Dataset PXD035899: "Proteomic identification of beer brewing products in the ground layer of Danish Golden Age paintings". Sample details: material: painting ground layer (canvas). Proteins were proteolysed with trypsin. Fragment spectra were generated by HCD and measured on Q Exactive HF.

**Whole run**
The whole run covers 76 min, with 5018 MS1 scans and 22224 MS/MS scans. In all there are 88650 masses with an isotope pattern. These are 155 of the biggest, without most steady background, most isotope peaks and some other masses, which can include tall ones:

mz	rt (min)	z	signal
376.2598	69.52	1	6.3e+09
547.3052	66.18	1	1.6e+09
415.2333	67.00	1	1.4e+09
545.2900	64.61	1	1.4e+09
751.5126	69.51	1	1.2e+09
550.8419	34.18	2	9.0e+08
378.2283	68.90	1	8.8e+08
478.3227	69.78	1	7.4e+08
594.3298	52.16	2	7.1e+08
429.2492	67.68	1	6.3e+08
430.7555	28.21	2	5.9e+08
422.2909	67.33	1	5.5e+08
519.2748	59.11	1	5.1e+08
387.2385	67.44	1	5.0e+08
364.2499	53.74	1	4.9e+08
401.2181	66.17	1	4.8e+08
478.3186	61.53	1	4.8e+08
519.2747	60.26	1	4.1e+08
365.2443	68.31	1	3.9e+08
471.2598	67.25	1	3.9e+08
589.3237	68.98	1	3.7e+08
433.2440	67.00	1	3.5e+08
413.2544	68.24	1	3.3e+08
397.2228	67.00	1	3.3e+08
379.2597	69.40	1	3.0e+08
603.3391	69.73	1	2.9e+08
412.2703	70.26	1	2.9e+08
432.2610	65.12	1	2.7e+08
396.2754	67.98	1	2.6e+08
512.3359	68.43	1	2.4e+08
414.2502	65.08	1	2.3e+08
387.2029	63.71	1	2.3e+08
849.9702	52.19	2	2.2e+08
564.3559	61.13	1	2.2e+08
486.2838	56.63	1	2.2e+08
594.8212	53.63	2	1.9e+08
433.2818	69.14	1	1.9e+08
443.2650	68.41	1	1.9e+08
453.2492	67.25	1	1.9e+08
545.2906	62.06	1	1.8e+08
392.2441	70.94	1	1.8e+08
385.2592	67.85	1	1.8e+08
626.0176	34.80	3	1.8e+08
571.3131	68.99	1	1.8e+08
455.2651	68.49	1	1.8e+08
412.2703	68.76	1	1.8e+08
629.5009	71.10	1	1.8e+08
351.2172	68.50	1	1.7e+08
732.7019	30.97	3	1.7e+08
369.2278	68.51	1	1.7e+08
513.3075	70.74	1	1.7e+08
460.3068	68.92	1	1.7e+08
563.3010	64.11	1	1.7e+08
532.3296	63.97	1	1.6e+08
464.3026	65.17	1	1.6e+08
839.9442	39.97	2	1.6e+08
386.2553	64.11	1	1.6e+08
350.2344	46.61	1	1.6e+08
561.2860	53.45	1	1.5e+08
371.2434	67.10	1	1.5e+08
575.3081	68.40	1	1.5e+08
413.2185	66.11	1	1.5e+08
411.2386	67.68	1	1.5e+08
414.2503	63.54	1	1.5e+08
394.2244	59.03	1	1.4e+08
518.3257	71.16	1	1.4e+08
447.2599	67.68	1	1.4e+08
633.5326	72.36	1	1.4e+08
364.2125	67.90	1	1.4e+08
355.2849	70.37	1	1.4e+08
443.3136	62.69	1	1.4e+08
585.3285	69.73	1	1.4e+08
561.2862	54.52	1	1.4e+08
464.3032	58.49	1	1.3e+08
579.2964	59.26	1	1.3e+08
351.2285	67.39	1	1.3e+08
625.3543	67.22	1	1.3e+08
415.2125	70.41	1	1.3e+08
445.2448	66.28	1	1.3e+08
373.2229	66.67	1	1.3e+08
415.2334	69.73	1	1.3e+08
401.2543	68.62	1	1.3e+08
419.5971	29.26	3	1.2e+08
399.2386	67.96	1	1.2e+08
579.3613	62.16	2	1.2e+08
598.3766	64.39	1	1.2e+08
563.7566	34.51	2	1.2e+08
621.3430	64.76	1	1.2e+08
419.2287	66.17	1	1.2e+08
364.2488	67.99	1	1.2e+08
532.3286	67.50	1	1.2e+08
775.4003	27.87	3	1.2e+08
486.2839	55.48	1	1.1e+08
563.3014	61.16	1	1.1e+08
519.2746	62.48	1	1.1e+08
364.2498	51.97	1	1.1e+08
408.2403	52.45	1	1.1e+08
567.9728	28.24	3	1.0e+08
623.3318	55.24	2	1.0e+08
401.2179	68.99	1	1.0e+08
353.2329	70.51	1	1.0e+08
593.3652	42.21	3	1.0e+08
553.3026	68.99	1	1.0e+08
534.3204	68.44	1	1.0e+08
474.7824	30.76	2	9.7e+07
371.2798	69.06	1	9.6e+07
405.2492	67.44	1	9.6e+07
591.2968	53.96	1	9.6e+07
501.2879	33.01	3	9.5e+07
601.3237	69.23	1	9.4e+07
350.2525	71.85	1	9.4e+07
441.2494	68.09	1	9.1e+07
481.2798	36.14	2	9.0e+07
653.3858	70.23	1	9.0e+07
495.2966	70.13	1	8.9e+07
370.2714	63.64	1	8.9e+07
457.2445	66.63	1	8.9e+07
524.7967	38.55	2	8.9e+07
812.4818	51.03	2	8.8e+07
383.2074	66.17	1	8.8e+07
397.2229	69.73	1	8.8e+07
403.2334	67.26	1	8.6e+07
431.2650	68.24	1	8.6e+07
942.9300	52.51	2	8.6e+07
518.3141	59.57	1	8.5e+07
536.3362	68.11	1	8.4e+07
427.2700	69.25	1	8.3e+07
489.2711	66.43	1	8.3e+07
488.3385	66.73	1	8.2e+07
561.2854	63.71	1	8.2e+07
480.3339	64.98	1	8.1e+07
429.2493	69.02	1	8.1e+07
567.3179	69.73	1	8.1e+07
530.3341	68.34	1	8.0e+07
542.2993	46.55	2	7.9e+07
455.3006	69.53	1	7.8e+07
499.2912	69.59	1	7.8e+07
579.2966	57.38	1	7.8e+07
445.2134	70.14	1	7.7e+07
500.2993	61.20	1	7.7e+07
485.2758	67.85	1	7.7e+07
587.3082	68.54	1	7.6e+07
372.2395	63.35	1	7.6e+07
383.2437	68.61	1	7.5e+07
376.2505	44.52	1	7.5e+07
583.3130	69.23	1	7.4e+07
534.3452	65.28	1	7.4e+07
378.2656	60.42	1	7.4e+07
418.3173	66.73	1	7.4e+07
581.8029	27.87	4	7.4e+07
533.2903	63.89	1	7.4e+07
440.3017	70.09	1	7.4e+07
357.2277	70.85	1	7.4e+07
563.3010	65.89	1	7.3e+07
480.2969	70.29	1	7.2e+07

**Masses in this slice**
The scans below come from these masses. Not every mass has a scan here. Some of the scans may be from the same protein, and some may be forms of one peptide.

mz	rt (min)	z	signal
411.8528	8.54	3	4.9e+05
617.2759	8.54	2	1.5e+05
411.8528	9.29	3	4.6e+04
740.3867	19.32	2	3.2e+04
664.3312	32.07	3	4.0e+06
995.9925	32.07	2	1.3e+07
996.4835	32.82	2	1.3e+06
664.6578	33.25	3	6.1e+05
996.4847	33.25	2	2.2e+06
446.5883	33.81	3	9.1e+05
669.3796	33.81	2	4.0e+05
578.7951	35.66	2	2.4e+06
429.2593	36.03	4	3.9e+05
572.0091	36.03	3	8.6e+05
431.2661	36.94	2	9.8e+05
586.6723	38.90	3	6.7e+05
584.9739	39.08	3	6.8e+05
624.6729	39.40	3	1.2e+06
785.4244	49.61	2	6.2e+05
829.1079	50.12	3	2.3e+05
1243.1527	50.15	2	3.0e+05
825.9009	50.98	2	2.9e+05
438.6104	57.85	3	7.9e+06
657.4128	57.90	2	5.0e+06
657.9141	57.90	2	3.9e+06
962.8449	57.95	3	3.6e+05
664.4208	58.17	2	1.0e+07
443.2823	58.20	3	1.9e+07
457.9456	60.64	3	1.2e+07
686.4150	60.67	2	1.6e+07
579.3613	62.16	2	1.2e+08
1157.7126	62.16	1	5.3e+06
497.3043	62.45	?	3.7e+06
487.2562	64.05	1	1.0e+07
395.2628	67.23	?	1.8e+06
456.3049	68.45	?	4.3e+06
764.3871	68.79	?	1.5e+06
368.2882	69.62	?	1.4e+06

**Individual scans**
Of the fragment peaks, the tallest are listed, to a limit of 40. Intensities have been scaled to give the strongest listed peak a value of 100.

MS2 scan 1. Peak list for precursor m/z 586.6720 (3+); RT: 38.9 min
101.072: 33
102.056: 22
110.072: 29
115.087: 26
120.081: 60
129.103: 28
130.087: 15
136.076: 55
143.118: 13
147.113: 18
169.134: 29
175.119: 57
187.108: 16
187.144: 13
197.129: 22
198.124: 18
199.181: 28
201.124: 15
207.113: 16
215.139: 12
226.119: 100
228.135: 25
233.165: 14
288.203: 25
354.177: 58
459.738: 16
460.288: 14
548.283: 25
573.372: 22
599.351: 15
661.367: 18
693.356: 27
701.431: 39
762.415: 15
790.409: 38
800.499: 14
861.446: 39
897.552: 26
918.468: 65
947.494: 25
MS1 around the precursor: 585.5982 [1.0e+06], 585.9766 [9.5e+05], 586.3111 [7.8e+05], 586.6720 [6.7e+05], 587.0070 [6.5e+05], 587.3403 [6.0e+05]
Sequence: RYIDLEAPVQIVK[Carboxymethyl]R
Confidence: likely
From: Small ribosomal subunit protein uS10 (RPS20, P38701, Saccharomyces cerevisiae), if the peptide is right
Fragment ions: Imm-Q = 101.072, Imm-E = 102.056, Imm-Y = 136.076, y1 = 175.119, y3 = 460.288, b4 = 548.283, y4 = 573.372, b5 = 661.367, y5 = 701.431, a6 = 762.415, b6 = 790.409, y6 = 800.499, b7 = 861.446, y7 = 897.552

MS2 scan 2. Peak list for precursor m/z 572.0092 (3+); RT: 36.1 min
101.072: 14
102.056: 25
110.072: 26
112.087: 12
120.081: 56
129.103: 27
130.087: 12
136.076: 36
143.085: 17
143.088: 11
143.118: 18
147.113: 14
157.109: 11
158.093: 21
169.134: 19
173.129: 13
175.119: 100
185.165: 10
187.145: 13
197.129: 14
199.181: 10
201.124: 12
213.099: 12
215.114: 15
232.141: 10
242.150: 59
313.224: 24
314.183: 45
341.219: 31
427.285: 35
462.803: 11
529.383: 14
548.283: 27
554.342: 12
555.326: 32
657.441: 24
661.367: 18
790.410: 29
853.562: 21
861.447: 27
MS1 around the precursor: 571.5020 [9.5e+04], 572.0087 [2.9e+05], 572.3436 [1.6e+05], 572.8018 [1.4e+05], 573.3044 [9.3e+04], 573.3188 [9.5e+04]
Sequence: RYIDLEAPVQIVK[Methyl]R
Confidence: probable
From: Small ribosomal subunit protein uS10 (RPS20, P38701, Saccharomyces cerevisiae)
Fragment ions: Imm-Q = 101.072, Imm-E = 102.056, Imm-R-NH3 = 112.087, Imm-Y = 136.076, y1-H2O = 157.109, y1-NH3 = 158.093, y1 = 175.119, int VQI = 341.219, y7++ = 427.285, y8++ = 462.803, y4 = 529.383, b4 = 548.283, y5 = 657.441, b5 = 661.367, b6 = 790.410, y7 = 853.562, b7 = 861.447

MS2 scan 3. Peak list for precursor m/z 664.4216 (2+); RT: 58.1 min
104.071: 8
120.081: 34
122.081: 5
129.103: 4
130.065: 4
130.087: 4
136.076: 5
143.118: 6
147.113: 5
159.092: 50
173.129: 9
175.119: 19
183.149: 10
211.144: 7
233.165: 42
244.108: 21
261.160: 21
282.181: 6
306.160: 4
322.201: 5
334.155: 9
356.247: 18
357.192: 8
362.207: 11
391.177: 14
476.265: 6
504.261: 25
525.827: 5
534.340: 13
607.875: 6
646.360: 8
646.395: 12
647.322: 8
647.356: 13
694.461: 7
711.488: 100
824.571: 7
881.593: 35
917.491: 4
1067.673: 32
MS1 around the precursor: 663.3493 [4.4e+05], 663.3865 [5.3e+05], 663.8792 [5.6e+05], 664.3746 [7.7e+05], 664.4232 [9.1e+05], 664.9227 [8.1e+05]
Sequence: IFWGIPALLK[Methyl]R
Confidence: probable
From: Glutenin, high molecular weight subunit DX5 (GLU-1D-1D, P10388, Triticum aestivum) (or a close relative)
Fragment ions: Imm-F = 120.081, Imm-W = 159.092, y1 = 175.119, int IP-CO = 183.149, int IP = 211.144, a2 = 233.165, int WG = 244.108, b2 = 261.160, int IPA = 282.181, int FW-CO = 306.160, int FW = 334.155, y6++ = 356.247, int WGI = 357.192, int FWG = 391.177, a4 = 476.265, b4 = 504.261, y9-NH3++ = 525.827, y9++ = 534.340, y10++ = 607.875, y6-NH3 = 694.461, y6 = 711.488, y7 = 824.571, y8 = 881.593, y9 = 1067.673

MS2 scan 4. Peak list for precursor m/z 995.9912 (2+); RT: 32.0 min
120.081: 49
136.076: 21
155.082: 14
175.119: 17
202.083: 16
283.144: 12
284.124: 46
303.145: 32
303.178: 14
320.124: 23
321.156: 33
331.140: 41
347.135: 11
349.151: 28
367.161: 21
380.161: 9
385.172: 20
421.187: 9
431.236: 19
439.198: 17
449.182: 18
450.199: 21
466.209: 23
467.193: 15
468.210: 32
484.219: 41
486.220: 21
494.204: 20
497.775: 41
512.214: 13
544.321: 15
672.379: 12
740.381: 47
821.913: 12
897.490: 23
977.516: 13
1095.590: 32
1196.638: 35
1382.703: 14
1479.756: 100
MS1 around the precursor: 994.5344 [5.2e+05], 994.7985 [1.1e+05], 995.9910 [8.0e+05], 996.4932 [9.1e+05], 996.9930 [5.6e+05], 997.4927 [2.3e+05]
Sequence: GGSFYPGETTPPQQLQQR
Confidence: confident
From: Glutenin, high molecular weight subunit DX5 (GLU-1D-1D, P10388, Triticum aestivum) (or a close relative)
Fragment ions: Imm-F = 120.081, Imm-Y = 136.076, int PG = 155.082, y1 = 175.119, b3 = 202.083, int PGE = 284.124, y2 = 303.178, a4 = 321.156, b4-H2O = 331.140, b4 = 349.151, int PGET = 385.172, y3 = 431.236, a5 = 484.219, int PGETT = 486.220, b5-H2O = 494.204, b5 = 512.214, y4 = 544.321, y5 = 672.379, y13++ = 740.381, y14++ = 821.913, y7 = 897.490, y8-NH3 = 977.516, y9 = 1095.590, y10 = 1196.638, y12 = 1382.703, y13 = 1479.756

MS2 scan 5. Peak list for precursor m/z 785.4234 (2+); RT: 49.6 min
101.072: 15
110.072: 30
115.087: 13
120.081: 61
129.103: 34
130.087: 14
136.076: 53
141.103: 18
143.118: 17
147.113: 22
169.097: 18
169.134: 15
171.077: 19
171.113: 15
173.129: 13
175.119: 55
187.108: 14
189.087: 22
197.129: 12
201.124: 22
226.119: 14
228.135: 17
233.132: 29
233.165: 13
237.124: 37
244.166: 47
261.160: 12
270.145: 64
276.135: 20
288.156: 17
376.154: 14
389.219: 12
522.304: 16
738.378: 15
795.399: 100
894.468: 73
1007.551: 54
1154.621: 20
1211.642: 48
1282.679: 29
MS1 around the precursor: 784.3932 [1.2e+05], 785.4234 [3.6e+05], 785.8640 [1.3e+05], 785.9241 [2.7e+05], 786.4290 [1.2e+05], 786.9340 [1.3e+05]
Sequence: STVAGFLVGSEALYR
Confidence: confident
From: Glucan 1,3-beta-glucosidase (BGL2, P15703, Saccharomyces cerevisiae)
Fragment ions: Imm-F = 120.081, Imm-Y = 136.076, int VA-CO = 143.118, b2-H2O = 171.077, int VA = 171.113, int TV-CO = 173.129, y1 = 175.119, b2 = 189.087, int TV = 201.124, int VAG = 228.135, int FL-CO = 233.165, int FL = 261.160, b3-H2O = 270.145, int AGF = 276.135, b3 = 288.156, int AGFL = 389.219, y4 = 522.304, y6 = 738.378, y7 = 795.399, y8 = 894.468, y9 = 1007.551, y10 = 1154.621, y11 = 1211.642, y12 = 1282.679

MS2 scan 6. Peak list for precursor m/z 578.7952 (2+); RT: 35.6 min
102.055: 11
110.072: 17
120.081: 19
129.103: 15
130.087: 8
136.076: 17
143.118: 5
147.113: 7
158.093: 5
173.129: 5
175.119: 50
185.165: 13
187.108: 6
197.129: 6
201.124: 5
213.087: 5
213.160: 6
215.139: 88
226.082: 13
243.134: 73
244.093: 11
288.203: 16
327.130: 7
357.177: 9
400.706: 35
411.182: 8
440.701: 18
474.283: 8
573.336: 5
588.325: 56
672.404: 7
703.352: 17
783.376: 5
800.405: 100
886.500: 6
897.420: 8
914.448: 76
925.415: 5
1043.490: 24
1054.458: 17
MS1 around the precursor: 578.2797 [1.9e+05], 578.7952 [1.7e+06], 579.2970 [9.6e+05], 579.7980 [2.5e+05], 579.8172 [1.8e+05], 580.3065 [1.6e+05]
Sequence: no confident match

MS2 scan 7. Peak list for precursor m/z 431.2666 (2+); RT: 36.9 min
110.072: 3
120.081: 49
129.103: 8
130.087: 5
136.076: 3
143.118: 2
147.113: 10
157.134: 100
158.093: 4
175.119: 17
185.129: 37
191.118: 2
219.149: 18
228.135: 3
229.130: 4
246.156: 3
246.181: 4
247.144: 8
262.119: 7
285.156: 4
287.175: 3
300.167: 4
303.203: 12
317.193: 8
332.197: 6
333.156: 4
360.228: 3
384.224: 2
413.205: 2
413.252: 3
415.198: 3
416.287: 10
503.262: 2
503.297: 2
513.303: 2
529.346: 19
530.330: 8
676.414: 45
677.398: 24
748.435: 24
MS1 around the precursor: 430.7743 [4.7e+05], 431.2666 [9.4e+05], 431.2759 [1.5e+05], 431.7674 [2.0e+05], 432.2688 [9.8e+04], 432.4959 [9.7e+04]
Sequence: LAFNLGVK
Confidence: confident
From: Glucan 1,3-beta-glucosidase (BGL2, P15703, Saccharomyces cerevisiae)
Fragment ions: Imm-F = 120.081, y1-H2O = 129.103, y1-NH3 = 130.087, y1 = 147.113, a2 = 157.134, b2 = 185.129, int NL = 228.135, y2 = 246.181, int FN = 262.119, int NLG = 285.156, y3 = 303.203, b3 = 332.197, int AFN = 333.156, int NLGV = 384.224, y4 = 416.287, y5-NH3 = 513.303, y5 = 530.330, y6 = 677.398, y7 = 748.435

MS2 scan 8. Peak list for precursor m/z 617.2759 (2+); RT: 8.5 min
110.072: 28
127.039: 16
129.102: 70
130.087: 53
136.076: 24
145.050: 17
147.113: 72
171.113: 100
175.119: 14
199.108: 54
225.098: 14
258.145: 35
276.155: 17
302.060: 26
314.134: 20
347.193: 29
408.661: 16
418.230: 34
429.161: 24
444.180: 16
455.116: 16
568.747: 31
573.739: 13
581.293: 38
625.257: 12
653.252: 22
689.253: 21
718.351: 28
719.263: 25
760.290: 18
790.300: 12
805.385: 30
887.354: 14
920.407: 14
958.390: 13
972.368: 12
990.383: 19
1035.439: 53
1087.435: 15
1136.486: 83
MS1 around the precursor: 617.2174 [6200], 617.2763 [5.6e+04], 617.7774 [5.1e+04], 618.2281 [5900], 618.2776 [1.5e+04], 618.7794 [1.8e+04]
Sequence: PTDDSHYAAEK
Confidence: confident
From: Glucan 1,3-beta-glucosidase (BGL2, P15703, Saccharomyces cerevisiae)
Fragment ions: Imm-H = 110.072, y1-H2O = 129.102, y1-NH3 = 130.087, Imm-Y = 136.076, y1 = 147.113, a2 = 171.113, b2 = 199.108, int SH = 225.098, y2-H2O = 258.145, y2 = 276.155, b3 = 314.134, y3 = 347.193, b7++ = 408.661, y4 = 418.230, b4 = 429.161, b8++ = 444.180, y10++ = 568.747, y5 = 581.293, a6 = 625.257, b6 = 653.252, y6 = 718.351, y7 = 805.385, b8 = 887.354, y8 = 920.407, b9 = 958.390, y9 = 1035.439, b10 = 1087.435, y10 = 1136.486

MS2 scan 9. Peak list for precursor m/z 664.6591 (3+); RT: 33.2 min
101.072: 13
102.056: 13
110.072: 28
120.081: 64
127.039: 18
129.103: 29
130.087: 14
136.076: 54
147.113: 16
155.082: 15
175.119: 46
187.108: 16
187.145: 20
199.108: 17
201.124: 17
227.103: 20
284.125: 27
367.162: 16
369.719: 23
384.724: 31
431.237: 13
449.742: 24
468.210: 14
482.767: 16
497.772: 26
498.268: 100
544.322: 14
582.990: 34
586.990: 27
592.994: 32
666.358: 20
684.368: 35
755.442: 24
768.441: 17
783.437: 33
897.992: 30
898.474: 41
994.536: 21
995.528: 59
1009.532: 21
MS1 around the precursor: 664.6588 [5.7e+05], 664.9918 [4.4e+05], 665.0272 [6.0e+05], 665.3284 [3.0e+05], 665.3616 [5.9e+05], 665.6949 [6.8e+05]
Sequence: GGSFYPGETTPPQQ[Deamidated]LQQR
Confidence: possible
Alternatives: GGSFYPGETTPPQ[Deamidated]QLQQR (possible)
The peaks do not settle the modification site.
From: Glutenin, high molecular weight subunit DX5 (GLU-1D-1D, P10388, Triticum aestivum) (or a close relative)
Fragment ions (best match): Imm-Q = 101.072, Imm-E = 102.056, Imm-F = 120.081, Imm-Y = 136.076, y1 = 175.119, int PGE = 284.125, y3 = 431.237, y7++ = 449.742, y8++ = 498.268, y4 = 544.322, y7 = 898.474, y8 = 995.528

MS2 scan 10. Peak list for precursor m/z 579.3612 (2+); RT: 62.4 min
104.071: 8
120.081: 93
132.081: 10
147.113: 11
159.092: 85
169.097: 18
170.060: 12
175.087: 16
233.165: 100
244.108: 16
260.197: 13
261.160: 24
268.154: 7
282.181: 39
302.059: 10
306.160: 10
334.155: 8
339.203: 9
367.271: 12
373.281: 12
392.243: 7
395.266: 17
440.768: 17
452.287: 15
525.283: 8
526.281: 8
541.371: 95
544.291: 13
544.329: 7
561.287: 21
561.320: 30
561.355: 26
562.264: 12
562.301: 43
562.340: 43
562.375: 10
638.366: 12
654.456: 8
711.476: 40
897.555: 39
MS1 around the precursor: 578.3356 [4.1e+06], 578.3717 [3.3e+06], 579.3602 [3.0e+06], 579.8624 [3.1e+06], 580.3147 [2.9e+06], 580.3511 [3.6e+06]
Against scan 3, this peptide measures about 170.12 Da lighter. The peaks in common include scan 3's b2. Moved by the same mass: scan 3's y6 to 541.371 (y5 here), y7 to 654.456 (y6 here), y8 to 711.476 (y7 here), y9 to 897.555 (y8 here).
Sequence: IFWGIPALLK
Confidence: confident
From: Glutenin, high molecular weight subunit DX5 (GLU-1D-1D, P10388, Triticum aestivum) (or a close relative)
Fragment ions: Imm-F = 120.081, y1 = 147.113, Imm-W = 159.092, int PA = 169.097, a2 = 233.165, int WG = 244.108, y2 = 260.197, b2 = 261.160, int IPA = 282.181, int FW-CO = 306.160, int FW = 334.155, int GIPA = 339.203, y3 = 373.281, int IPAL = 395.266, y8-NH3++ = 440.768, y5 = 541.371, y6 = 654.456, y7 = 711.476, y8 = 897.555

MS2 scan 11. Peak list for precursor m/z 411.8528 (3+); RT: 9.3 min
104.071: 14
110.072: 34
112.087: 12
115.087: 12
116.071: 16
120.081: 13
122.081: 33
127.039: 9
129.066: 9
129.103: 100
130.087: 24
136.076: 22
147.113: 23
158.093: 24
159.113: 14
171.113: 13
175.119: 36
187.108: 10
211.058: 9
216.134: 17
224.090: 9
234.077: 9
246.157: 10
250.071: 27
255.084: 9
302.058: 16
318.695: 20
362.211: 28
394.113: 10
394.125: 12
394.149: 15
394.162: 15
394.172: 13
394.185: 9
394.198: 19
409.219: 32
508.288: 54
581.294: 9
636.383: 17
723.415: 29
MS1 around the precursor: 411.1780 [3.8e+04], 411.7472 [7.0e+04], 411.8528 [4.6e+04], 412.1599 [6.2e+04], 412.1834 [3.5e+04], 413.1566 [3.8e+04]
Sequence: PTDDSHYAAEK
Confidence: possible
From: Glucan 1,3-beta-glucosidase (BGL2, P15703, Saccharomyces cerevisiae), if the peptide is right
Fragment ions: Imm-H = 110.072, y1-H2O = 129.103, y1-NH3 = 130.087, Imm-Y = 136.076, y1 = 147.113, a2 = 171.113, y7-H2O++ = 394.185, y5 = 581.294

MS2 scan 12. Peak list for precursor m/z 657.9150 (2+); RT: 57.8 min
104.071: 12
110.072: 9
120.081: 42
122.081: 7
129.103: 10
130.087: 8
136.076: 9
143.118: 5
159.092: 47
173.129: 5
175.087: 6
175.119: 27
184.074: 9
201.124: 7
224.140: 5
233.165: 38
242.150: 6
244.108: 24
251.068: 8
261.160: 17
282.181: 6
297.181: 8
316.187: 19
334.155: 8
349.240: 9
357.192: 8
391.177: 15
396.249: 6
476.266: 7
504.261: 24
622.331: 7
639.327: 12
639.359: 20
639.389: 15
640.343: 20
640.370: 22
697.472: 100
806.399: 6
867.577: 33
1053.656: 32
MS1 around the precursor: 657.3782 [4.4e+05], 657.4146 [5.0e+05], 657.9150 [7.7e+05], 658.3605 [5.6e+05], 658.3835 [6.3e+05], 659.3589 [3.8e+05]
Sequence: IFWGIPALLKR picked at isotope +1
Confidence: confident
From: Glutenin, high molecular weight subunit DX5 (GLU-1D-1D, P10388, Triticum aestivum) (or a close relative)
Fragment ions: Imm-F = 120.081, Imm-W = 159.092, y1 = 175.119, a2 = 233.165, int WG = 244.108, b2 = 261.160, int IPA = 282.181, int FW = 334.155, y6++ = 349.240, int WGI = 357.192, int FWG = 391.177, a4 = 476.266, b4 = 504.261, y6 = 697.472, y8 = 867.577, y9 = 1053.656

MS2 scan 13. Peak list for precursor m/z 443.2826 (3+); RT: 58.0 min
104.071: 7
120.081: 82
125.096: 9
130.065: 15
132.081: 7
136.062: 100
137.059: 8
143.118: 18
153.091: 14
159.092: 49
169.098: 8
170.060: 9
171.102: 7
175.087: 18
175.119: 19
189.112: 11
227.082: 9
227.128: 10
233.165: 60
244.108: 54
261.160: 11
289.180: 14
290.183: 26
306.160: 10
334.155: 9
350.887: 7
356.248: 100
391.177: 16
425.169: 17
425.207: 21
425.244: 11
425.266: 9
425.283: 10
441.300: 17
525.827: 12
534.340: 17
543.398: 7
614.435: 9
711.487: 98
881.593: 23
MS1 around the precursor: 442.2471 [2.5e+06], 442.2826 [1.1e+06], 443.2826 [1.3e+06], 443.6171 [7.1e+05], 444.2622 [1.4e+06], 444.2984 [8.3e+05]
The same neutral mass as scan 3, in a different charge state and at about the same time. The peaks in common include scan 3's b2, y1, y6, y6++, y8 and y9++.
Sequence: IFWGIPALLK[Methyl]R
Confidence: probable
From: Glutenin, high molecular weight subunit DX5 (GLU-1D-1D, P10388, Triticum aestivum) (or a close relative)
Fragment ions: Imm-F = 120.081, Imm-W = 159.092, int PA = 169.098, y1 = 175.119, a2 = 233.165, int WG = 244.108, b2 = 261.160, int FW-CO = 306.160, int FW = 334.155, y6++ = 356.248, int FWG = 391.177, y8++ = 441.300, y9-NH3++ = 525.827, y9++ = 534.340, y4 = 543.398, y5 = 614.435, y6 = 711.487, y8 = 881.593

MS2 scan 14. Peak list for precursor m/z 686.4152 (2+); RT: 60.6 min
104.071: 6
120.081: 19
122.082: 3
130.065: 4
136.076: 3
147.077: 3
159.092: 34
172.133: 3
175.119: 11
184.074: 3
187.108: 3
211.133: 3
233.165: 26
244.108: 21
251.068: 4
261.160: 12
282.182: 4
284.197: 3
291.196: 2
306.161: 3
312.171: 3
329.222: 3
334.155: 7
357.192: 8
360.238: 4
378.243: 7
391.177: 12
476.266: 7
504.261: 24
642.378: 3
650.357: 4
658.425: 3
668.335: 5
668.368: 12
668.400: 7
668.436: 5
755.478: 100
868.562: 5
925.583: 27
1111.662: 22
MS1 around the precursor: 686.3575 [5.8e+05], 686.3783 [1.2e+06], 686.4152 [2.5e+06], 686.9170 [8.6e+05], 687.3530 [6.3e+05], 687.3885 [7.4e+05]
Relative to scan 3, this peptide measures about 43.99 Da heavier. Recurring here: that scan's b2, b4 and y1. Shifted by that mass, divided by the ion's charge: that scan's y6 to 755.478, y6++ to 378.243, y7 to 868.562, y8 to 925.583, y9 to 1111.662.
Sequence: IFWGIPALLK[Carboxymethyl]R
Confidence: likely
From: Glutenin, high molecular weight subunit DX5 (GLU-1D-1D, P10388, Triticum aestivum) (or a close relative), if the peptide is right
Fragment ions: Imm-F = 120.081, Imm-W = 159.092, y1 = 175.119, a2 = 233.165, int WG = 244.108, b2 = 261.160, int IPA = 282.182, int FW-CO = 306.161, int FW = 334.155, int WGI = 357.192, y6++ = 378.243, int FWG = 391.177, a4 = 476.266, b4 = 504.261, y5 = 658.425, y6 = 755.478, y7 = 868.562, y8 = 925.583, y9 = 1111.662

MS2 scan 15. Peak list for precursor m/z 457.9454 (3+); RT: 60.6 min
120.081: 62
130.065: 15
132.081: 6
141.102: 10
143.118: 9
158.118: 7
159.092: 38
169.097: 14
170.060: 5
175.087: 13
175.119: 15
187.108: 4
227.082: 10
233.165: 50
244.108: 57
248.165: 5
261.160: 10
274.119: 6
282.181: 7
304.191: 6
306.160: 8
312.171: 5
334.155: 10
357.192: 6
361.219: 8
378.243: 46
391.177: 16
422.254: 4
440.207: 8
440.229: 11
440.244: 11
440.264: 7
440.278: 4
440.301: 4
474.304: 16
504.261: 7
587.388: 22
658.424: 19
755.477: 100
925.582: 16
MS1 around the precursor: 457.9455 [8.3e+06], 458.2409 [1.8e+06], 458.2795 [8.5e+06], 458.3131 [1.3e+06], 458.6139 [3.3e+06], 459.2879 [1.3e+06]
Against scan 3, the neutral mass is about 43.99 Da heavier. Shared peaks include that scan's b2, b4 and y1. Moved by the same mass, divided by the ion's charge: scan 3's y6 to 755.477, y6++ to 378.243, y8 to 925.582.
Sequence: IFWGIPALLK[Carboxymethyl]R
Confidence: likely
From: Glutenin, high molecular weight subunit DX5 (GLU-1D-1D, P10388, Triticum aestivum) (or a close relative), if the peptide is right
Fragment ions: Imm-F = 120.081, int PA-CO = 141.102, Imm-W = 159.092, int PA = 169.097, y1 = 175.119, a2 = 233.165, int WG = 244.108, b2 = 261.160, int IPA = 282.181, int FW-CO = 306.160, int FW = 334.155, int WGI = 357.192, y2 = 361.219, y6++ = 378.243, int FWG = 391.177, y3 = 474.304, b4 = 504.261, y4 = 587.388, y5 = 658.424, y6 = 755.477, y8 = 925.582

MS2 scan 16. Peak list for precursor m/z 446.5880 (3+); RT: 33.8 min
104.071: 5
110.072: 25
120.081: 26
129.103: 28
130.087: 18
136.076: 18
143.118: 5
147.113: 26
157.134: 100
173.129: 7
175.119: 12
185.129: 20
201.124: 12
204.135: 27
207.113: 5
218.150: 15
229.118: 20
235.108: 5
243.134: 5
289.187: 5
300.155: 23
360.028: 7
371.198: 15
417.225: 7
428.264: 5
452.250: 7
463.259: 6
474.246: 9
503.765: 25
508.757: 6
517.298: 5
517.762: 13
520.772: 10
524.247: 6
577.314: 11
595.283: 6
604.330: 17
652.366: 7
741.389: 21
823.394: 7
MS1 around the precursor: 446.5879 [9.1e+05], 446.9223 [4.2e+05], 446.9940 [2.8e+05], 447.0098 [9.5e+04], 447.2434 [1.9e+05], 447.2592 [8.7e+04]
Sequence: AILDAIHSGELAK
Confidence: confident
From: Phosphoenolpyruvate carboxykinase (ATP) (F2E4C6, Hordeum vulgare)
Fragment ions: Imm-H = 110.072, y1-H2O = 129.103, y1-NH3 = 130.087, y1 = 147.113, a2 = 157.134, b2 = 185.129, y2-NH3 = 201.124, y2 = 218.150, int LD = 229.118, int EL = 243.134, int LDA = 300.155, y7++ = 371.198, y9++ = 463.259, y5 = 517.298, y10++ = 520.772, y11++ = 577.314, y6 = 604.330, y7 = 741.389

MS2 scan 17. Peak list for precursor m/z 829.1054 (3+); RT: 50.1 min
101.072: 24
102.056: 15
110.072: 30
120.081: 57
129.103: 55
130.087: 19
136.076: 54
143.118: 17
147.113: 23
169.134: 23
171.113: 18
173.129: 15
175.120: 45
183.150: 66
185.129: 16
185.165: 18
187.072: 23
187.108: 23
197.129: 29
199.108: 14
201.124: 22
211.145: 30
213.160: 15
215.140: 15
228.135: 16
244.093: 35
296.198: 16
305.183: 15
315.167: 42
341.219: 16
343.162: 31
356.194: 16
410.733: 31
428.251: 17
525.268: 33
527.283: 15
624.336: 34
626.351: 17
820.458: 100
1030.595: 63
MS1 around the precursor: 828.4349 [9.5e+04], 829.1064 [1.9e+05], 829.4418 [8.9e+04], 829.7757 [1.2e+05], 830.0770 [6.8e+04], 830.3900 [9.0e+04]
Sequence: GEGVLAVDPTETNATPIPVVGYTGK
Confidence: probable
From: Secreted protein CSS1 (CSS1, P40442, Saccharomyces cerevisiae)
Fragment ions: Imm-E = 102.056, y1-H2O = 129.103, y1-NH3 = 130.087, Imm-Y = 136.076, int AV-CO = 143.118, y1 = 147.113, int PV-CO = 169.134, int AV = 171.113, int PI-CO = 183.150, int LA = 185.129, int VL-CO = 185.165, b2 = 187.072, y2-NH3 = 187.108, int PV = 197.129, int PT = 199.108, int PI = 211.145, int VL = 213.160, b3 = 244.093, int PVV = 296.198, y3 = 305.183, a4 = 315.167, int GVLA = 341.219, b4 = 343.162, y8++ = 410.733, y5 = 525.268, b6 = 527.283, y6 = 624.336, b7 = 626.351, y8 = 820.458, y10 = 1030.595

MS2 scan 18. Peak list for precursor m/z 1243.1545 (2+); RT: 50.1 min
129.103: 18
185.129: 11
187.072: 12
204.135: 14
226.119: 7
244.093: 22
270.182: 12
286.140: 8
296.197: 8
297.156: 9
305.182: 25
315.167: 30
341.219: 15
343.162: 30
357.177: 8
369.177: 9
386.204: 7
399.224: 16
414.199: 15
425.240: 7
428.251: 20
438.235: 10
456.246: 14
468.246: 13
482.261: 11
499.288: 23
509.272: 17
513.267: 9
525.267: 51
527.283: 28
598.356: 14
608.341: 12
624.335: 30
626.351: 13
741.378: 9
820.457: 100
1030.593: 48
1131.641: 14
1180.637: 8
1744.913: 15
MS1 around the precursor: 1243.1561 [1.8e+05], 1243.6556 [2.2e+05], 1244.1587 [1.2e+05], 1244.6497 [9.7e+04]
The same neutral mass as scan 17, at another charge and at about the same time. Recurring here: scan 17's b4, b6, b7, y3, y5, y6, y8 and y10.
Sequence: GEGVLAVDPTETNATPIPVVGYTGK
Confidence: confident
From: Secreted protein CSS1 (CSS1, P40442, Saccharomyces cerevisiae)
Fragment ions: y1-H2O = 129.103, int LA = 185.129, b2 = 187.072, y2 = 204.135, b3 = 244.093, int GVL = 270.182, int EGV = 286.140, int PVV = 296.197, y3 = 305.182, a4 = 315.167, int GVLA = 341.219, b4 = 343.162, int EGVL = 399.224, a5 = 428.251, b5-H2O = 438.235, b5 = 456.246, y4 = 468.246, a6 = 499.288, b6-H2O = 509.272, y5 = 525.267, b6 = 527.283, a7 = 598.356, b7-H2O = 608.341, y6 = 624.335, b7 = 626.351, b8 = 741.378, y8 = 820.457, y10 = 1030.593, y11 = 1131.641, y17 = 1744.913

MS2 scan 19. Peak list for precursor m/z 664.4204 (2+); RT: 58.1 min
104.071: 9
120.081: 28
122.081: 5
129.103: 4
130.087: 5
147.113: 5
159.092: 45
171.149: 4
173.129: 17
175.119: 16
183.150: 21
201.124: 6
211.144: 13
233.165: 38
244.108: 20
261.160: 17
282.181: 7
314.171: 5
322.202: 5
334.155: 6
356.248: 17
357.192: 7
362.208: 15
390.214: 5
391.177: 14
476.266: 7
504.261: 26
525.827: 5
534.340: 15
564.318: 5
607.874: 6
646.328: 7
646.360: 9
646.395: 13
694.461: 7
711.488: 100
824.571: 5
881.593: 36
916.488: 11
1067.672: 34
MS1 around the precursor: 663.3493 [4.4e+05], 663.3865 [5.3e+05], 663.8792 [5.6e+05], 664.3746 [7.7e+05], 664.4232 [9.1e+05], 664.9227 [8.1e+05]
The same neutral mass as scan 13, in a different charge state and at about the same time. The peaks in common include that scan's b2, y1, y6, y6++, y8 and y9++.
Sequence: IFWGIPALLK[Methyl]R
Confidence: probable
From: Glutenin, high molecular weight subunit DX5 (GLU-1D-1D, P10388, Triticum aestivum) (or a close relative)
Fragment ions: Imm-F = 120.081, Imm-W = 159.092, y1 = 175.119, int IP-CO = 183.150, int IP = 211.144, a2 = 233.165, int WG = 244.108, b2 = 261.160, int IPA = 282.181, int FW = 334.155, y6++ = 356.248, int WGI = 357.192, int FWG = 391.177, a4 = 476.266, b4 = 504.261, y9-NH3++ = 525.827, y9++ = 534.340, y10++ = 607.874, y6-NH3 = 694.461, y6 = 711.488, y7 = 824.571, y8 = 881.593, y9 = 1067.672

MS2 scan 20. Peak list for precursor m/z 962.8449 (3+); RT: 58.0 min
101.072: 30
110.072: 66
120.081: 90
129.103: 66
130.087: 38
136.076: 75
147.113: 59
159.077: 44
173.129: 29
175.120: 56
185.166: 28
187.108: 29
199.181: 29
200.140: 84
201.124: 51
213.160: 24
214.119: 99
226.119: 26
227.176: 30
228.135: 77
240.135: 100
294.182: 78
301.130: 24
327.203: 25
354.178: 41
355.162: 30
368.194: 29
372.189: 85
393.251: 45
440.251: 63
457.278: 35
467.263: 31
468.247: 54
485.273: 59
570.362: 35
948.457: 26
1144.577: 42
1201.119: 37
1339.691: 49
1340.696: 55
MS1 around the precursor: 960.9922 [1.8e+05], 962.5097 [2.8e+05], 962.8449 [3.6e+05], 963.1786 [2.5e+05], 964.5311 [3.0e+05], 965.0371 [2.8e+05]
Sequence: GTVNIISGN[Deamidated]LYLHYPDTFTGQTVVFK picked at isotope +1
Confidence: possible
Alternatives: GTVNIISGNLYLHYPDTFTGQTVVFK picked at isotope +2 (unlikely)
A deamidated peptide is hard to tell from a heavier isotope of the unmodified one.
From: Secreted protein CSS1 (CSS1, P40442, Saccharomyces cerevisiae)
Fragment ions (best match): Imm-Q = 101.072, Imm-H = 110.072, Imm-F = 120.081, y1-H2O = 129.103, y1-NH3 = 130.087, Imm-Y = 136.076, y1 = 147.113, b2 = 159.077, int TV-CO = 173.129, int II-CO = 199.181, int NI-CO = 200.140, int TV = 201.124, int VN = 214.119, int II = 227.176, int NI = 228.135, b3-H2O = 240.135, y2 = 294.182, int HY = 301.130, int VNI = 327.203, b4-H2O = 354.178, b4-NH3 = 355.162, b4 = 372.189, y3 = 393.251, y8++ = 440.251, a5 = 457.278, b5-H2O = 467.263, b5-NH3 = 468.247, b5 = 485.273, y20++ = 1144.577, y21++ = 1201.119, y12 = 1339.691, y12 isotope = 1340.696

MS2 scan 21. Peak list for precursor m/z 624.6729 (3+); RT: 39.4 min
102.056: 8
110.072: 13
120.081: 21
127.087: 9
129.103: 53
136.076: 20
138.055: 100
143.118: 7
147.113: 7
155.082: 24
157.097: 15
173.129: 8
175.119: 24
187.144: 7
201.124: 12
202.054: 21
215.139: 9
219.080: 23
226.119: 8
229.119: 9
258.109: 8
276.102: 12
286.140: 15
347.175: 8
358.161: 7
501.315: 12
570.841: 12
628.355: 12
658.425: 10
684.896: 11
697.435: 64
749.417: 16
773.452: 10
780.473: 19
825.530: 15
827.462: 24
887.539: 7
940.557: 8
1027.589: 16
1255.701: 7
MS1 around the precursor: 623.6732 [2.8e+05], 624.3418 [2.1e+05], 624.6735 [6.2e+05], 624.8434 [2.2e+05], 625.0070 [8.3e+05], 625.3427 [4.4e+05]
Sequence: AM[Oxidation]GVELDLSDKPVGLGVR
Confidence: confident
From: Glutaredoxin-dependent peroxiredoxin (LOC123166769, A0A3B6TIG0, Triticum aestivum)
Fragment ions: Imm-E = 102.056, b2-CH4SO = 155.082, y1 = 175.119, b2 = 219.080, b3 = 276.102, int GVE = 286.140, int ELD = 358.161, y5 = 501.315, y11++ = 570.841, y12++ = 628.355, y13++ = 684.896, y7 = 697.435, y14++ = 749.417, y8 = 825.530, y16++ = 827.462, y9 = 940.557, y10 = 1027.589, y12 = 1255.701

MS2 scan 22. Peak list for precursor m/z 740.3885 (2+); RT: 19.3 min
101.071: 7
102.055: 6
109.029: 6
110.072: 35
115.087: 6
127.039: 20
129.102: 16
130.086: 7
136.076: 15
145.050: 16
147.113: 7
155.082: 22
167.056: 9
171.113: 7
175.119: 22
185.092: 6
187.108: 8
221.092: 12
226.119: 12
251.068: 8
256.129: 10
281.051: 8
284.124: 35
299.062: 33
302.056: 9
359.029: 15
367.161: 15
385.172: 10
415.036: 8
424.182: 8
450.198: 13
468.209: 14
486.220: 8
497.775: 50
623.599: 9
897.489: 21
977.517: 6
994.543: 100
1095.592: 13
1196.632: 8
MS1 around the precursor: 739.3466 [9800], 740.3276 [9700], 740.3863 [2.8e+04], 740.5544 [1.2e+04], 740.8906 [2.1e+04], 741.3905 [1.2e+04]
Compared with scan 4, the neutral mass is about 511.21 Da lighter. Shared peaks include scan 4's y1, y7, y9 and y10.
Sequence: PGETTPPQQLQQR
Confidence: confident
From: Glutenin, high molecular weight subunit DX5 (GLU-1D-1D, P10388, Triticum aestivum) (or a close relative)
Fragment ions: Imm-Q = 101.071, Imm-E = 102.055, b2 = 155.082, y1 = 175.119, int PQ = 226.119, a3 = 256.129, b3 = 284.124, b4-H2O = 367.161, b4 = 385.172, b5-H2O = 468.209, b5 = 486.220, y8++ = 497.775, y7 = 897.489, y8-NH3 = 977.517, y8 = 994.543, y9 = 1095.592, y10 = 1196.632

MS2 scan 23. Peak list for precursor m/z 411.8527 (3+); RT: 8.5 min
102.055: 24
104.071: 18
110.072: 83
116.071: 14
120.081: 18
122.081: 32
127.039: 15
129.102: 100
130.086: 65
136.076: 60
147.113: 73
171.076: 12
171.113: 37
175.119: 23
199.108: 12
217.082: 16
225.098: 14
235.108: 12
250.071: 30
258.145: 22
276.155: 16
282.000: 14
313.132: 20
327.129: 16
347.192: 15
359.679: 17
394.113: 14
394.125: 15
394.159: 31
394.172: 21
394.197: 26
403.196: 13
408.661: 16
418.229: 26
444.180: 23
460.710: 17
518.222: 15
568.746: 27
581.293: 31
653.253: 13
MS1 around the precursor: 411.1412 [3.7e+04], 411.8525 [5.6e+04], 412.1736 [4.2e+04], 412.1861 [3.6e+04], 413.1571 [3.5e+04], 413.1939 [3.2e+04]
Same neutral mass as scan 8, in a different charge state and at about the same time. The peaks in common include scan 8's b7++, b8++, y1, y2, y3, y4, y5 and y10++.
Sequence: PTDDSHYAAEK
Confidence: confident
From: Glucan 1,3-beta-glucosidase (BGL2, P15703, Saccharomyces cerevisiae)
Fragment ions: Imm-E = 102.055, Imm-H = 110.072, y1-H2O = 129.102, y1-NH3 = 130.086, Imm-Y = 136.076, y1 = 147.113, a2 = 171.113, b2 = 199.108, int TD = 217.082, int SH = 225.098, int YA = 235.108, y2-H2O = 258.145, y2 = 276.155, b6++ = 327.129, y3 = 347.192, y6++ = 359.679, y7++ = 403.196, b7++ = 408.661, y4 = 418.229, b8++ = 444.180, y8++ = 460.710, y9++ = 518.222, y10++ = 568.746, y5 = 581.293, b6 = 653.253

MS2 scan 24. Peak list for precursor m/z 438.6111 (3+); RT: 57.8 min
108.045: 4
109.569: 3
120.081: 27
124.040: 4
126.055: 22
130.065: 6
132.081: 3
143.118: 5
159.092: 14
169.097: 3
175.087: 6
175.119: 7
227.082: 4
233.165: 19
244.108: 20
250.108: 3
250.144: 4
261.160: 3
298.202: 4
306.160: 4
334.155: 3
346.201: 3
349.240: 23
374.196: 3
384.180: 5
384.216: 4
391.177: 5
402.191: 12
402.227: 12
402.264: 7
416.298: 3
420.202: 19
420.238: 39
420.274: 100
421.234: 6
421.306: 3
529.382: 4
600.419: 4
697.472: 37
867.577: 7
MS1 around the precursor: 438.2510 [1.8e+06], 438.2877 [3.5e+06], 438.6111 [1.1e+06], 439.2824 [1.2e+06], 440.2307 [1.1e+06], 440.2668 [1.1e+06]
Compared with scan 13, this peptide measures about 14.01 Da lighter. Shared peaks include that scan's b2 and y1. Moved by the same mass, divided by the ion's charge: scan 13's y4 to 529.382, y5 to 600.419, y6 to 697.472, y6++ to 349.240, y8 to 867.577.
Sequence: IFWGIPALLKR
Confidence: confident
From: Glutenin, high molecular weight subunit DX5 (GLU-1D-1D, P10388, Triticum aestivum) (or a close relative)
Fragment ions: Imm-F = 120.081, Imm-W = 159.092, y1 = 175.119, a2 = 233.165, b2 = 261.160, y6++ = 349.240, int FWG = 391.177, y3 = 416.298, y4 = 529.382, y5 = 600.419, y6 = 697.472, y8 = 867.577

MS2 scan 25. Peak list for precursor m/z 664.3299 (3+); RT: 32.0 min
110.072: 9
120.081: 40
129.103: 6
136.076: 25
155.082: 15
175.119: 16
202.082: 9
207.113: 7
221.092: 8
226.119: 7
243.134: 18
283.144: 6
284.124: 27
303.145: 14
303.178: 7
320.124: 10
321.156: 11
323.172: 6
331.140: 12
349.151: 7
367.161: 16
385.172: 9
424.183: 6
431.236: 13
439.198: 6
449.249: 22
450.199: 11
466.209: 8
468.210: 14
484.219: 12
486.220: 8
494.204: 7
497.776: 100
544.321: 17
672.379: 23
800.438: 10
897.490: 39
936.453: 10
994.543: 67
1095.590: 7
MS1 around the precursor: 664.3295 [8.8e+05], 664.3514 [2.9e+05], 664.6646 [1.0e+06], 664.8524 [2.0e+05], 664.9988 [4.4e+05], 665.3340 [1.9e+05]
Same neutral mass as scan 4, in a different charge state and at about the same time. Shared peaks include that scan's b4, y1, y2, y3, y4, y5, y7 and y9.
Sequence: GGSFYPGETTPPQQLQQR
Confidence: confident
From: Glutenin, high molecular weight subunit DX5 (GLU-1D-1D, P10388, Triticum aestivum) (or a close relative)
Fragment ions: Imm-F = 120.081, Imm-Y = 136.076, int PG = 155.082, y1 = 175.119, b3 = 202.082, int PQ = 226.119, int PGE = 284.124, y2 = 303.178, a4 = 321.156, int PPQ = 323.172, b4-H2O = 331.140, b4 = 349.151, int PGET = 385.172, y3 = 431.236, y7++ = 449.249, int PGETT = 486.220, b5-H2O = 494.204, y8++ = 497.776, y4 = 544.321, y5 = 672.379, y6 = 800.438, y7 = 897.490, y8 = 994.543, y9 = 1095.590

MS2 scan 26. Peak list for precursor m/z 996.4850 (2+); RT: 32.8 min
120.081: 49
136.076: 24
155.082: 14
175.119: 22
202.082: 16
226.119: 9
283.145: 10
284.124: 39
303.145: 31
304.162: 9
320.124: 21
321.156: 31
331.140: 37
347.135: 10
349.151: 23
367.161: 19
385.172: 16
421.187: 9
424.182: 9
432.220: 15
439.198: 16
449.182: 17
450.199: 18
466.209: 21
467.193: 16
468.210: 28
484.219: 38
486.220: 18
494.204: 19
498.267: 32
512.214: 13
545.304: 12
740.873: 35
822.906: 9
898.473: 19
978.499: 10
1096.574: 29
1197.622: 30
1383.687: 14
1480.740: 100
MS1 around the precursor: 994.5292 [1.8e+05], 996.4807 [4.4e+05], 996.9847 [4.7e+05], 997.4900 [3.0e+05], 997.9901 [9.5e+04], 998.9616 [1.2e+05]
Relative to scan 25, the neutral mass is about 0.99 Da heavier. The peaks in common include that scan's b3, b4 and y1. Shifted by that mass: scan 25's y2 to 304.162, y3 to 432.220, y4 to 545.304, y7 to 898.473, y9 to 1096.574.
Sequence: GGSFYPGETTPPQQLQQ[Deamidated]R
Confidence: probable
From: Glutenin, high molecular weight subunit DX5 (GLU-1D-1D, P10388, Triticum aestivum) (or a close relative)
Fragment ions: Imm-F = 120.081, Imm-Y = 136.076, int PG = 155.082, y1 = 175.119, b3 = 202.082, int PQ = 226.119, int PGE = 284.124, y2 = 304.162, a4 = 321.156, b4-H2O = 331.140, b4 = 349.151, int PGET = 385.172, y3 = 432.220, a5 = 484.219, int PGETT = 486.220, b5-H2O = 494.204, int QQLQ = 498.267, b5 = 512.214, y4 = 545.304, y13++ = 740.873, y7 = 898.473, y8-NH3 = 978.499, y9 = 1096.574, y10 = 1197.622, y12 = 1383.687, y13 = 1480.740

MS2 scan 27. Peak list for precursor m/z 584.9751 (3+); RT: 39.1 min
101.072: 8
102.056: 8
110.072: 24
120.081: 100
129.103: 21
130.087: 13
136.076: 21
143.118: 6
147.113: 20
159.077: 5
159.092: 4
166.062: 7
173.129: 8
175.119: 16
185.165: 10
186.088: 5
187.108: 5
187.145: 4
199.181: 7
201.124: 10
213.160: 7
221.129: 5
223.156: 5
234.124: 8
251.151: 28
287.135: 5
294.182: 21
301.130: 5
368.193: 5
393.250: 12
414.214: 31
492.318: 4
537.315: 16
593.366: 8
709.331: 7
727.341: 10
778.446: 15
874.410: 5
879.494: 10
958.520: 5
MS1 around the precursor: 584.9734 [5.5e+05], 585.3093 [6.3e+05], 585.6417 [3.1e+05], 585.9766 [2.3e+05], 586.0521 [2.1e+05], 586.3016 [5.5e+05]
Sequence: LHYPDTFTGQTVVFK
Confidence: confident
From: Secreted protein CSS1 (CSS1, P40442, Saccharomyces cerevisiae) (or a close relative)
Fragment ions: Imm-Q = 101.072, Imm-H = 110.072, Imm-F = 120.081, y1-H2O = 129.103, y1-NH3 = 130.087, Imm-Y = 136.076, y1 = 147.113, int TG = 159.077, int TV-CO = 173.129, int GQ = 186.088, int TV = 201.124, a2 = 223.156, b2 = 251.151, int TGQ = 287.135, y2 = 294.182, int HY = 301.130, y3 = 393.250, b3 = 414.214, y4 = 492.318, y5 = 593.366, b6-H2O = 709.331, b6 = 727.341, y7 = 778.446, b7 = 874.410, y8 = 879.494

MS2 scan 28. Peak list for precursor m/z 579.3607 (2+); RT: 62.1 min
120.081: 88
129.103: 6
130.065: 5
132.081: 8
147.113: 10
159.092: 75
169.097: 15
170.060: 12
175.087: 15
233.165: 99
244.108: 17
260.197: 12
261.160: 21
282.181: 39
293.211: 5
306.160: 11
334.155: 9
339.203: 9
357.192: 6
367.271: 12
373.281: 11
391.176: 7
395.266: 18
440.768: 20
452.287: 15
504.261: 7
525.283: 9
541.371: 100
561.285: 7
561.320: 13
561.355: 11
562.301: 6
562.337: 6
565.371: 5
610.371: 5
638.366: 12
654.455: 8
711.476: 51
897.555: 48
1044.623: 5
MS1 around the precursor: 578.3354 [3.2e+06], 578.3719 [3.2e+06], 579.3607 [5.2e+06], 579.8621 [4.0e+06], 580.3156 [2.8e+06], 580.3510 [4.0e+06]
The same precursor as scan 10 and at about the same time. Recurring here: that scan's b2, y1, y2, y3, y5, y6, y7 and y8.
Sequence: IFWGIPALLK
Confidence: confident
From: Glutenin, high molecular weight subunit DX5 (GLU-1D-1D, P10388, Triticum aestivum) (or a close relative)
Fragment ions: Imm-F = 120.081, y1-H2O = 129.103, y1 = 147.113, Imm-W = 159.092, int PA = 169.097, a2 = 233.165, int WG = 244.108, y2 = 260.197, b2 = 261.160, int IPA = 282.181, int FW-CO = 306.160, int FW = 334.155, int GIPA = 339.203, int WGI = 357.192, y3 = 373.281, int FWG = 391.176, int IPAL = 395.266, y8-NH3++ = 440.768, b4 = 504.261, y5 = 541.371, y6 = 654.455, y7 = 711.476, y8 = 897.555, y9 = 1044.623

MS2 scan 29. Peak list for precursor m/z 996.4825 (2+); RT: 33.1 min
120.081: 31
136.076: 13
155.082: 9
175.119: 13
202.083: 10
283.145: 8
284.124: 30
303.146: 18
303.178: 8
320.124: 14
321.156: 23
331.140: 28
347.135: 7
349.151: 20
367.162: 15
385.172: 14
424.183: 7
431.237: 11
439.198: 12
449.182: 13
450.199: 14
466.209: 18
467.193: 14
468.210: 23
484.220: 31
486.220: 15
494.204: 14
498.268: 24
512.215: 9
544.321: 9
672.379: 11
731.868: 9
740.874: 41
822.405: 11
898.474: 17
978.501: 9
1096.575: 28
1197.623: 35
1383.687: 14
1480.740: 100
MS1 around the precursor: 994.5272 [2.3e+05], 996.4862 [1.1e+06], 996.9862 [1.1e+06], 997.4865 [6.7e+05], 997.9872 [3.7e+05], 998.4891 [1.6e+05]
Same precursor as scan 26 and at about the same time. A modification may sit on another residue here, which would move the fragments between the two sites. Recurring here: that scan's b5, y1, y7, y9, y10, y12, y13 and y13++.
Sequence: GGSFYPGETTPPQ[Deamidated]QLQQR
Confidence: probable
From: Glutenin, high molecular weight subunit DX5 (GLU-1D-1D, P10388, Triticum aestivum) (or a close relative)
Fragment ions: Imm-F = 120.081, Imm-Y = 136.076, int PG = 155.082, y1 = 175.119, b3 = 202.083, int PGE = 284.124, y2 = 303.178, a4 = 321.156, b4-H2O = 331.140, b4 = 349.151, int PGET = 385.172, y3 = 431.237, a5 = 484.220, int PGETT = 486.220, b5-H2O = 494.204, int QLQQ = 498.268, b5 = 512.215, y4 = 544.321, y5 = 672.379, y13-H2O++ = 731.868, y13++ = 740.874, y14++ = 822.405, y7 = 898.474, y8-NH3 = 978.501, y9 = 1096.575, y10 = 1197.623, y12 = 1383.687, y13 = 1480.740

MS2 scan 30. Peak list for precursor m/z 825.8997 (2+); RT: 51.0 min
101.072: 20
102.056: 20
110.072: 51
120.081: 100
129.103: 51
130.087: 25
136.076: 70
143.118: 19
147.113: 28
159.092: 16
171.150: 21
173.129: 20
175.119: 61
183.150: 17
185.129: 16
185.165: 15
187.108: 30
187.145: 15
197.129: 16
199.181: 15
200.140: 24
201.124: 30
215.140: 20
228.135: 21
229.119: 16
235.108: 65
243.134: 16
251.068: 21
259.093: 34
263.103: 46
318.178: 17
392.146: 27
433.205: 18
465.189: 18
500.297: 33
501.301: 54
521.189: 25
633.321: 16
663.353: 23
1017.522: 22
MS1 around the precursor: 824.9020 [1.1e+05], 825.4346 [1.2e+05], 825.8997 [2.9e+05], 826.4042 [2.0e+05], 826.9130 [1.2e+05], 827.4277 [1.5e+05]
Sequence: none found

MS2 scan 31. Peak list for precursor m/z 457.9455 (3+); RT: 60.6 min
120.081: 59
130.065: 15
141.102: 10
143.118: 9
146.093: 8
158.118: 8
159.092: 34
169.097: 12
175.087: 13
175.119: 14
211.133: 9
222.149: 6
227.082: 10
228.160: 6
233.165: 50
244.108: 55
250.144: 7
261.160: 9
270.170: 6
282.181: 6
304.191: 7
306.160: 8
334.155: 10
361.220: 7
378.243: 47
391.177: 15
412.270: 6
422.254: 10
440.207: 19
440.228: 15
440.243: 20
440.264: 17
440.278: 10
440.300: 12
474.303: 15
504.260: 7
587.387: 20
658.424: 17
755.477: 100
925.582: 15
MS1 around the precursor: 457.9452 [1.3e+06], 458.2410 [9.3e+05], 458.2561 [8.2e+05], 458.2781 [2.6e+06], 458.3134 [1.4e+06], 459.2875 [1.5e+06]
Compared with scan 24, this peptide measures about 58.00 Da heavier. Shared peaks include that scan's b2 and y1. Moved by the same mass, divided by the ion's charge: scan 24's y3 to 474.303, y4 to 587.387, y5 to 658.424, y6 to 755.477, y6++ to 378.243.
Sequence: IFWGIPALLK[Carboxymethyl]R
Confidence: likely
From: Glutenin, high molecular weight subunit DX5 (GLU-1D-1D, P10388, Triticum aestivum) (or a close relative), if the peptide is right
Fragment ions: Imm-F = 120.081, int PA-CO = 141.102, Imm-W = 159.092, int PA = 169.097, y1 = 175.119, a2 = 233.165, int WG = 244.108, b2 = 261.160, int IPA = 282.181, int FW-CO = 306.160, int FW = 334.155, y2 = 361.220, y6++ = 378.243, int FWG = 391.177, y3 = 474.303, b4 = 504.260, y4 = 587.387, y5 = 658.424, y6 = 755.477, y8 = 925.582

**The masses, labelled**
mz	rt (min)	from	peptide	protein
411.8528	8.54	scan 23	PTDDSHYAAEK	BGL2
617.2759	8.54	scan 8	PTDDSHYAAEK	BGL2
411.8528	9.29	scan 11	PTDDSHYAAEK (uncertain)	BGL2, if the peptide is right
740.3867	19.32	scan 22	PGETTPPQQLQQR	GLU-1D-1D (or a close relative)
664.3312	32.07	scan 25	GGSFYPGETTPPQQLQQR	GLU-1D-1D (or a close relative)
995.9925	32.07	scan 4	GGSFYPGETTPPQQLQQR	GLU-1D-1D (or a close relative)
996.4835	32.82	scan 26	GGSFYPGETTPPQQLQQ[Deamidated]R	GLU-1D-1D (or a close relative)
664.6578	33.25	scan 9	GGSFYPGETTPPQQ[Deamidated]LQQR (site uncertain)	GLU-1D-1D (or a close relative)
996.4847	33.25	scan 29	GGSFYPGETTPPQ[Deamidated]QLQQR	GLU-1D-1D (or a close relative)
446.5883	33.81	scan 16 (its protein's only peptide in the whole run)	AILDAIHSGELAK	Phosphoenolpyruvate carboxykinase (ATP) (F2E4C6) (rests on one peptide)
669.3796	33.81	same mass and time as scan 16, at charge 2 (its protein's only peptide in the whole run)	AILDAIHSGELAK	Phosphoenolpyruvate carboxykinase (ATP) (F2E4C6) (rests on one peptide)
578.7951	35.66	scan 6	unlabelled	-
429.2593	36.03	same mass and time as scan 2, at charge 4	RYIDLEAPVQIVK[Methyl]R	RPS20
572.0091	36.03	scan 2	RYIDLEAPVQIVK[Methyl]R	RPS20
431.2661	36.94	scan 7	LAFNLGVK	BGL2
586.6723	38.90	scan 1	RYIDLEAPVQIVK[Carboxymethyl]R (uncertain)	RPS20, if the peptide is right
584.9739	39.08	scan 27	LHYPDTFTGQTVVFK	CSS1 (or a close relative)
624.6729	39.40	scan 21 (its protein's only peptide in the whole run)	AM[Oxidation]GVELDLSDKPVGLGVR	Glutaredoxin-dependent peroxiredoxin (A0A3B6TIG0) (rests on one peptide)
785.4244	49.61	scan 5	STVAGFLVGSEALYR	BGL2
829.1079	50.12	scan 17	GEGVLAVDPTETNATPIPVVGYTGK	CSS1
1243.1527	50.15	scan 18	GEGVLAVDPTETNATPIPVVGYTGK	CSS1
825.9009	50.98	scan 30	unlabelled	-
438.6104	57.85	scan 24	IFWGIPALLKR	GLU-1D-1D (or a close relative)
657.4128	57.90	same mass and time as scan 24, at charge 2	IFWGIPALLKR	GLU-1D-1D (or a close relative)
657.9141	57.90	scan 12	IFWGIPALLKR picked at isotope +1	GLU-1D-1D (or a close relative)
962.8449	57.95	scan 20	GTVNIISGN[Deamidated]LYLHYPDTFTGQTVVFK picked at isotope +1 (uncertain)	CSS1
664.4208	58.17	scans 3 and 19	IFWGIPALLK[Methyl]R	GLU-1D-1D (or a close relative)
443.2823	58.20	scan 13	IFWGIPALLK[Methyl]R	GLU-1D-1D (or a close relative)
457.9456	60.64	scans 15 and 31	IFWGIPALLK[Carboxymethyl]R (uncertain)	GLU-1D-1D (or a close relative), if the peptide is right
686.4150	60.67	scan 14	IFWGIPALLK[Carboxymethyl]R (uncertain)	GLU-1D-1D (or a close relative), if the peptide is right
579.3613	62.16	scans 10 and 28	IFWGIPALLK	GLU-1D-1D (or a close relative)
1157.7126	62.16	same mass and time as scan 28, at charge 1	IFWGIPALLK	GLU-1D-1D (or a close relative)
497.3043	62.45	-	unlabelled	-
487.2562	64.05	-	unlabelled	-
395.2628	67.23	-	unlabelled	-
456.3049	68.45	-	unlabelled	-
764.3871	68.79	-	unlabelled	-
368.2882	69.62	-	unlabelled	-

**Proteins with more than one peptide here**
- Scans 3, 4, 9, 10, 12, 13, 19, 22, 24, 25, 26, 28 and 29: 4 peptides of Glutenin, high molecular weight subunit DX5 (GLU-1D-1D, P10388, Triticum aestivum). These scans cover residues 83-111 of its 848 residues. Each could also come from a close relative. Scans 14, 15 and 31 may belong here too.
- Scans 5, 7, 8 and 23: 3 peptides of Glucan 1,3-beta-glucosidase (BGL2, P15703, Saccharomyces cerevisiae). These scans cover residues 27-34, 91-101 and 114-128 of its 313 residues. Scan 11 may belong here too.
- Scans 17, 18, 20 and 27: 3 peptides of Secreted protein CSS1 (CSS1, P40442, Saccharomyces cerevisiae). These scans cover residues 482-532 of its 995 residues. 1 of the peptides could also come from a close relative.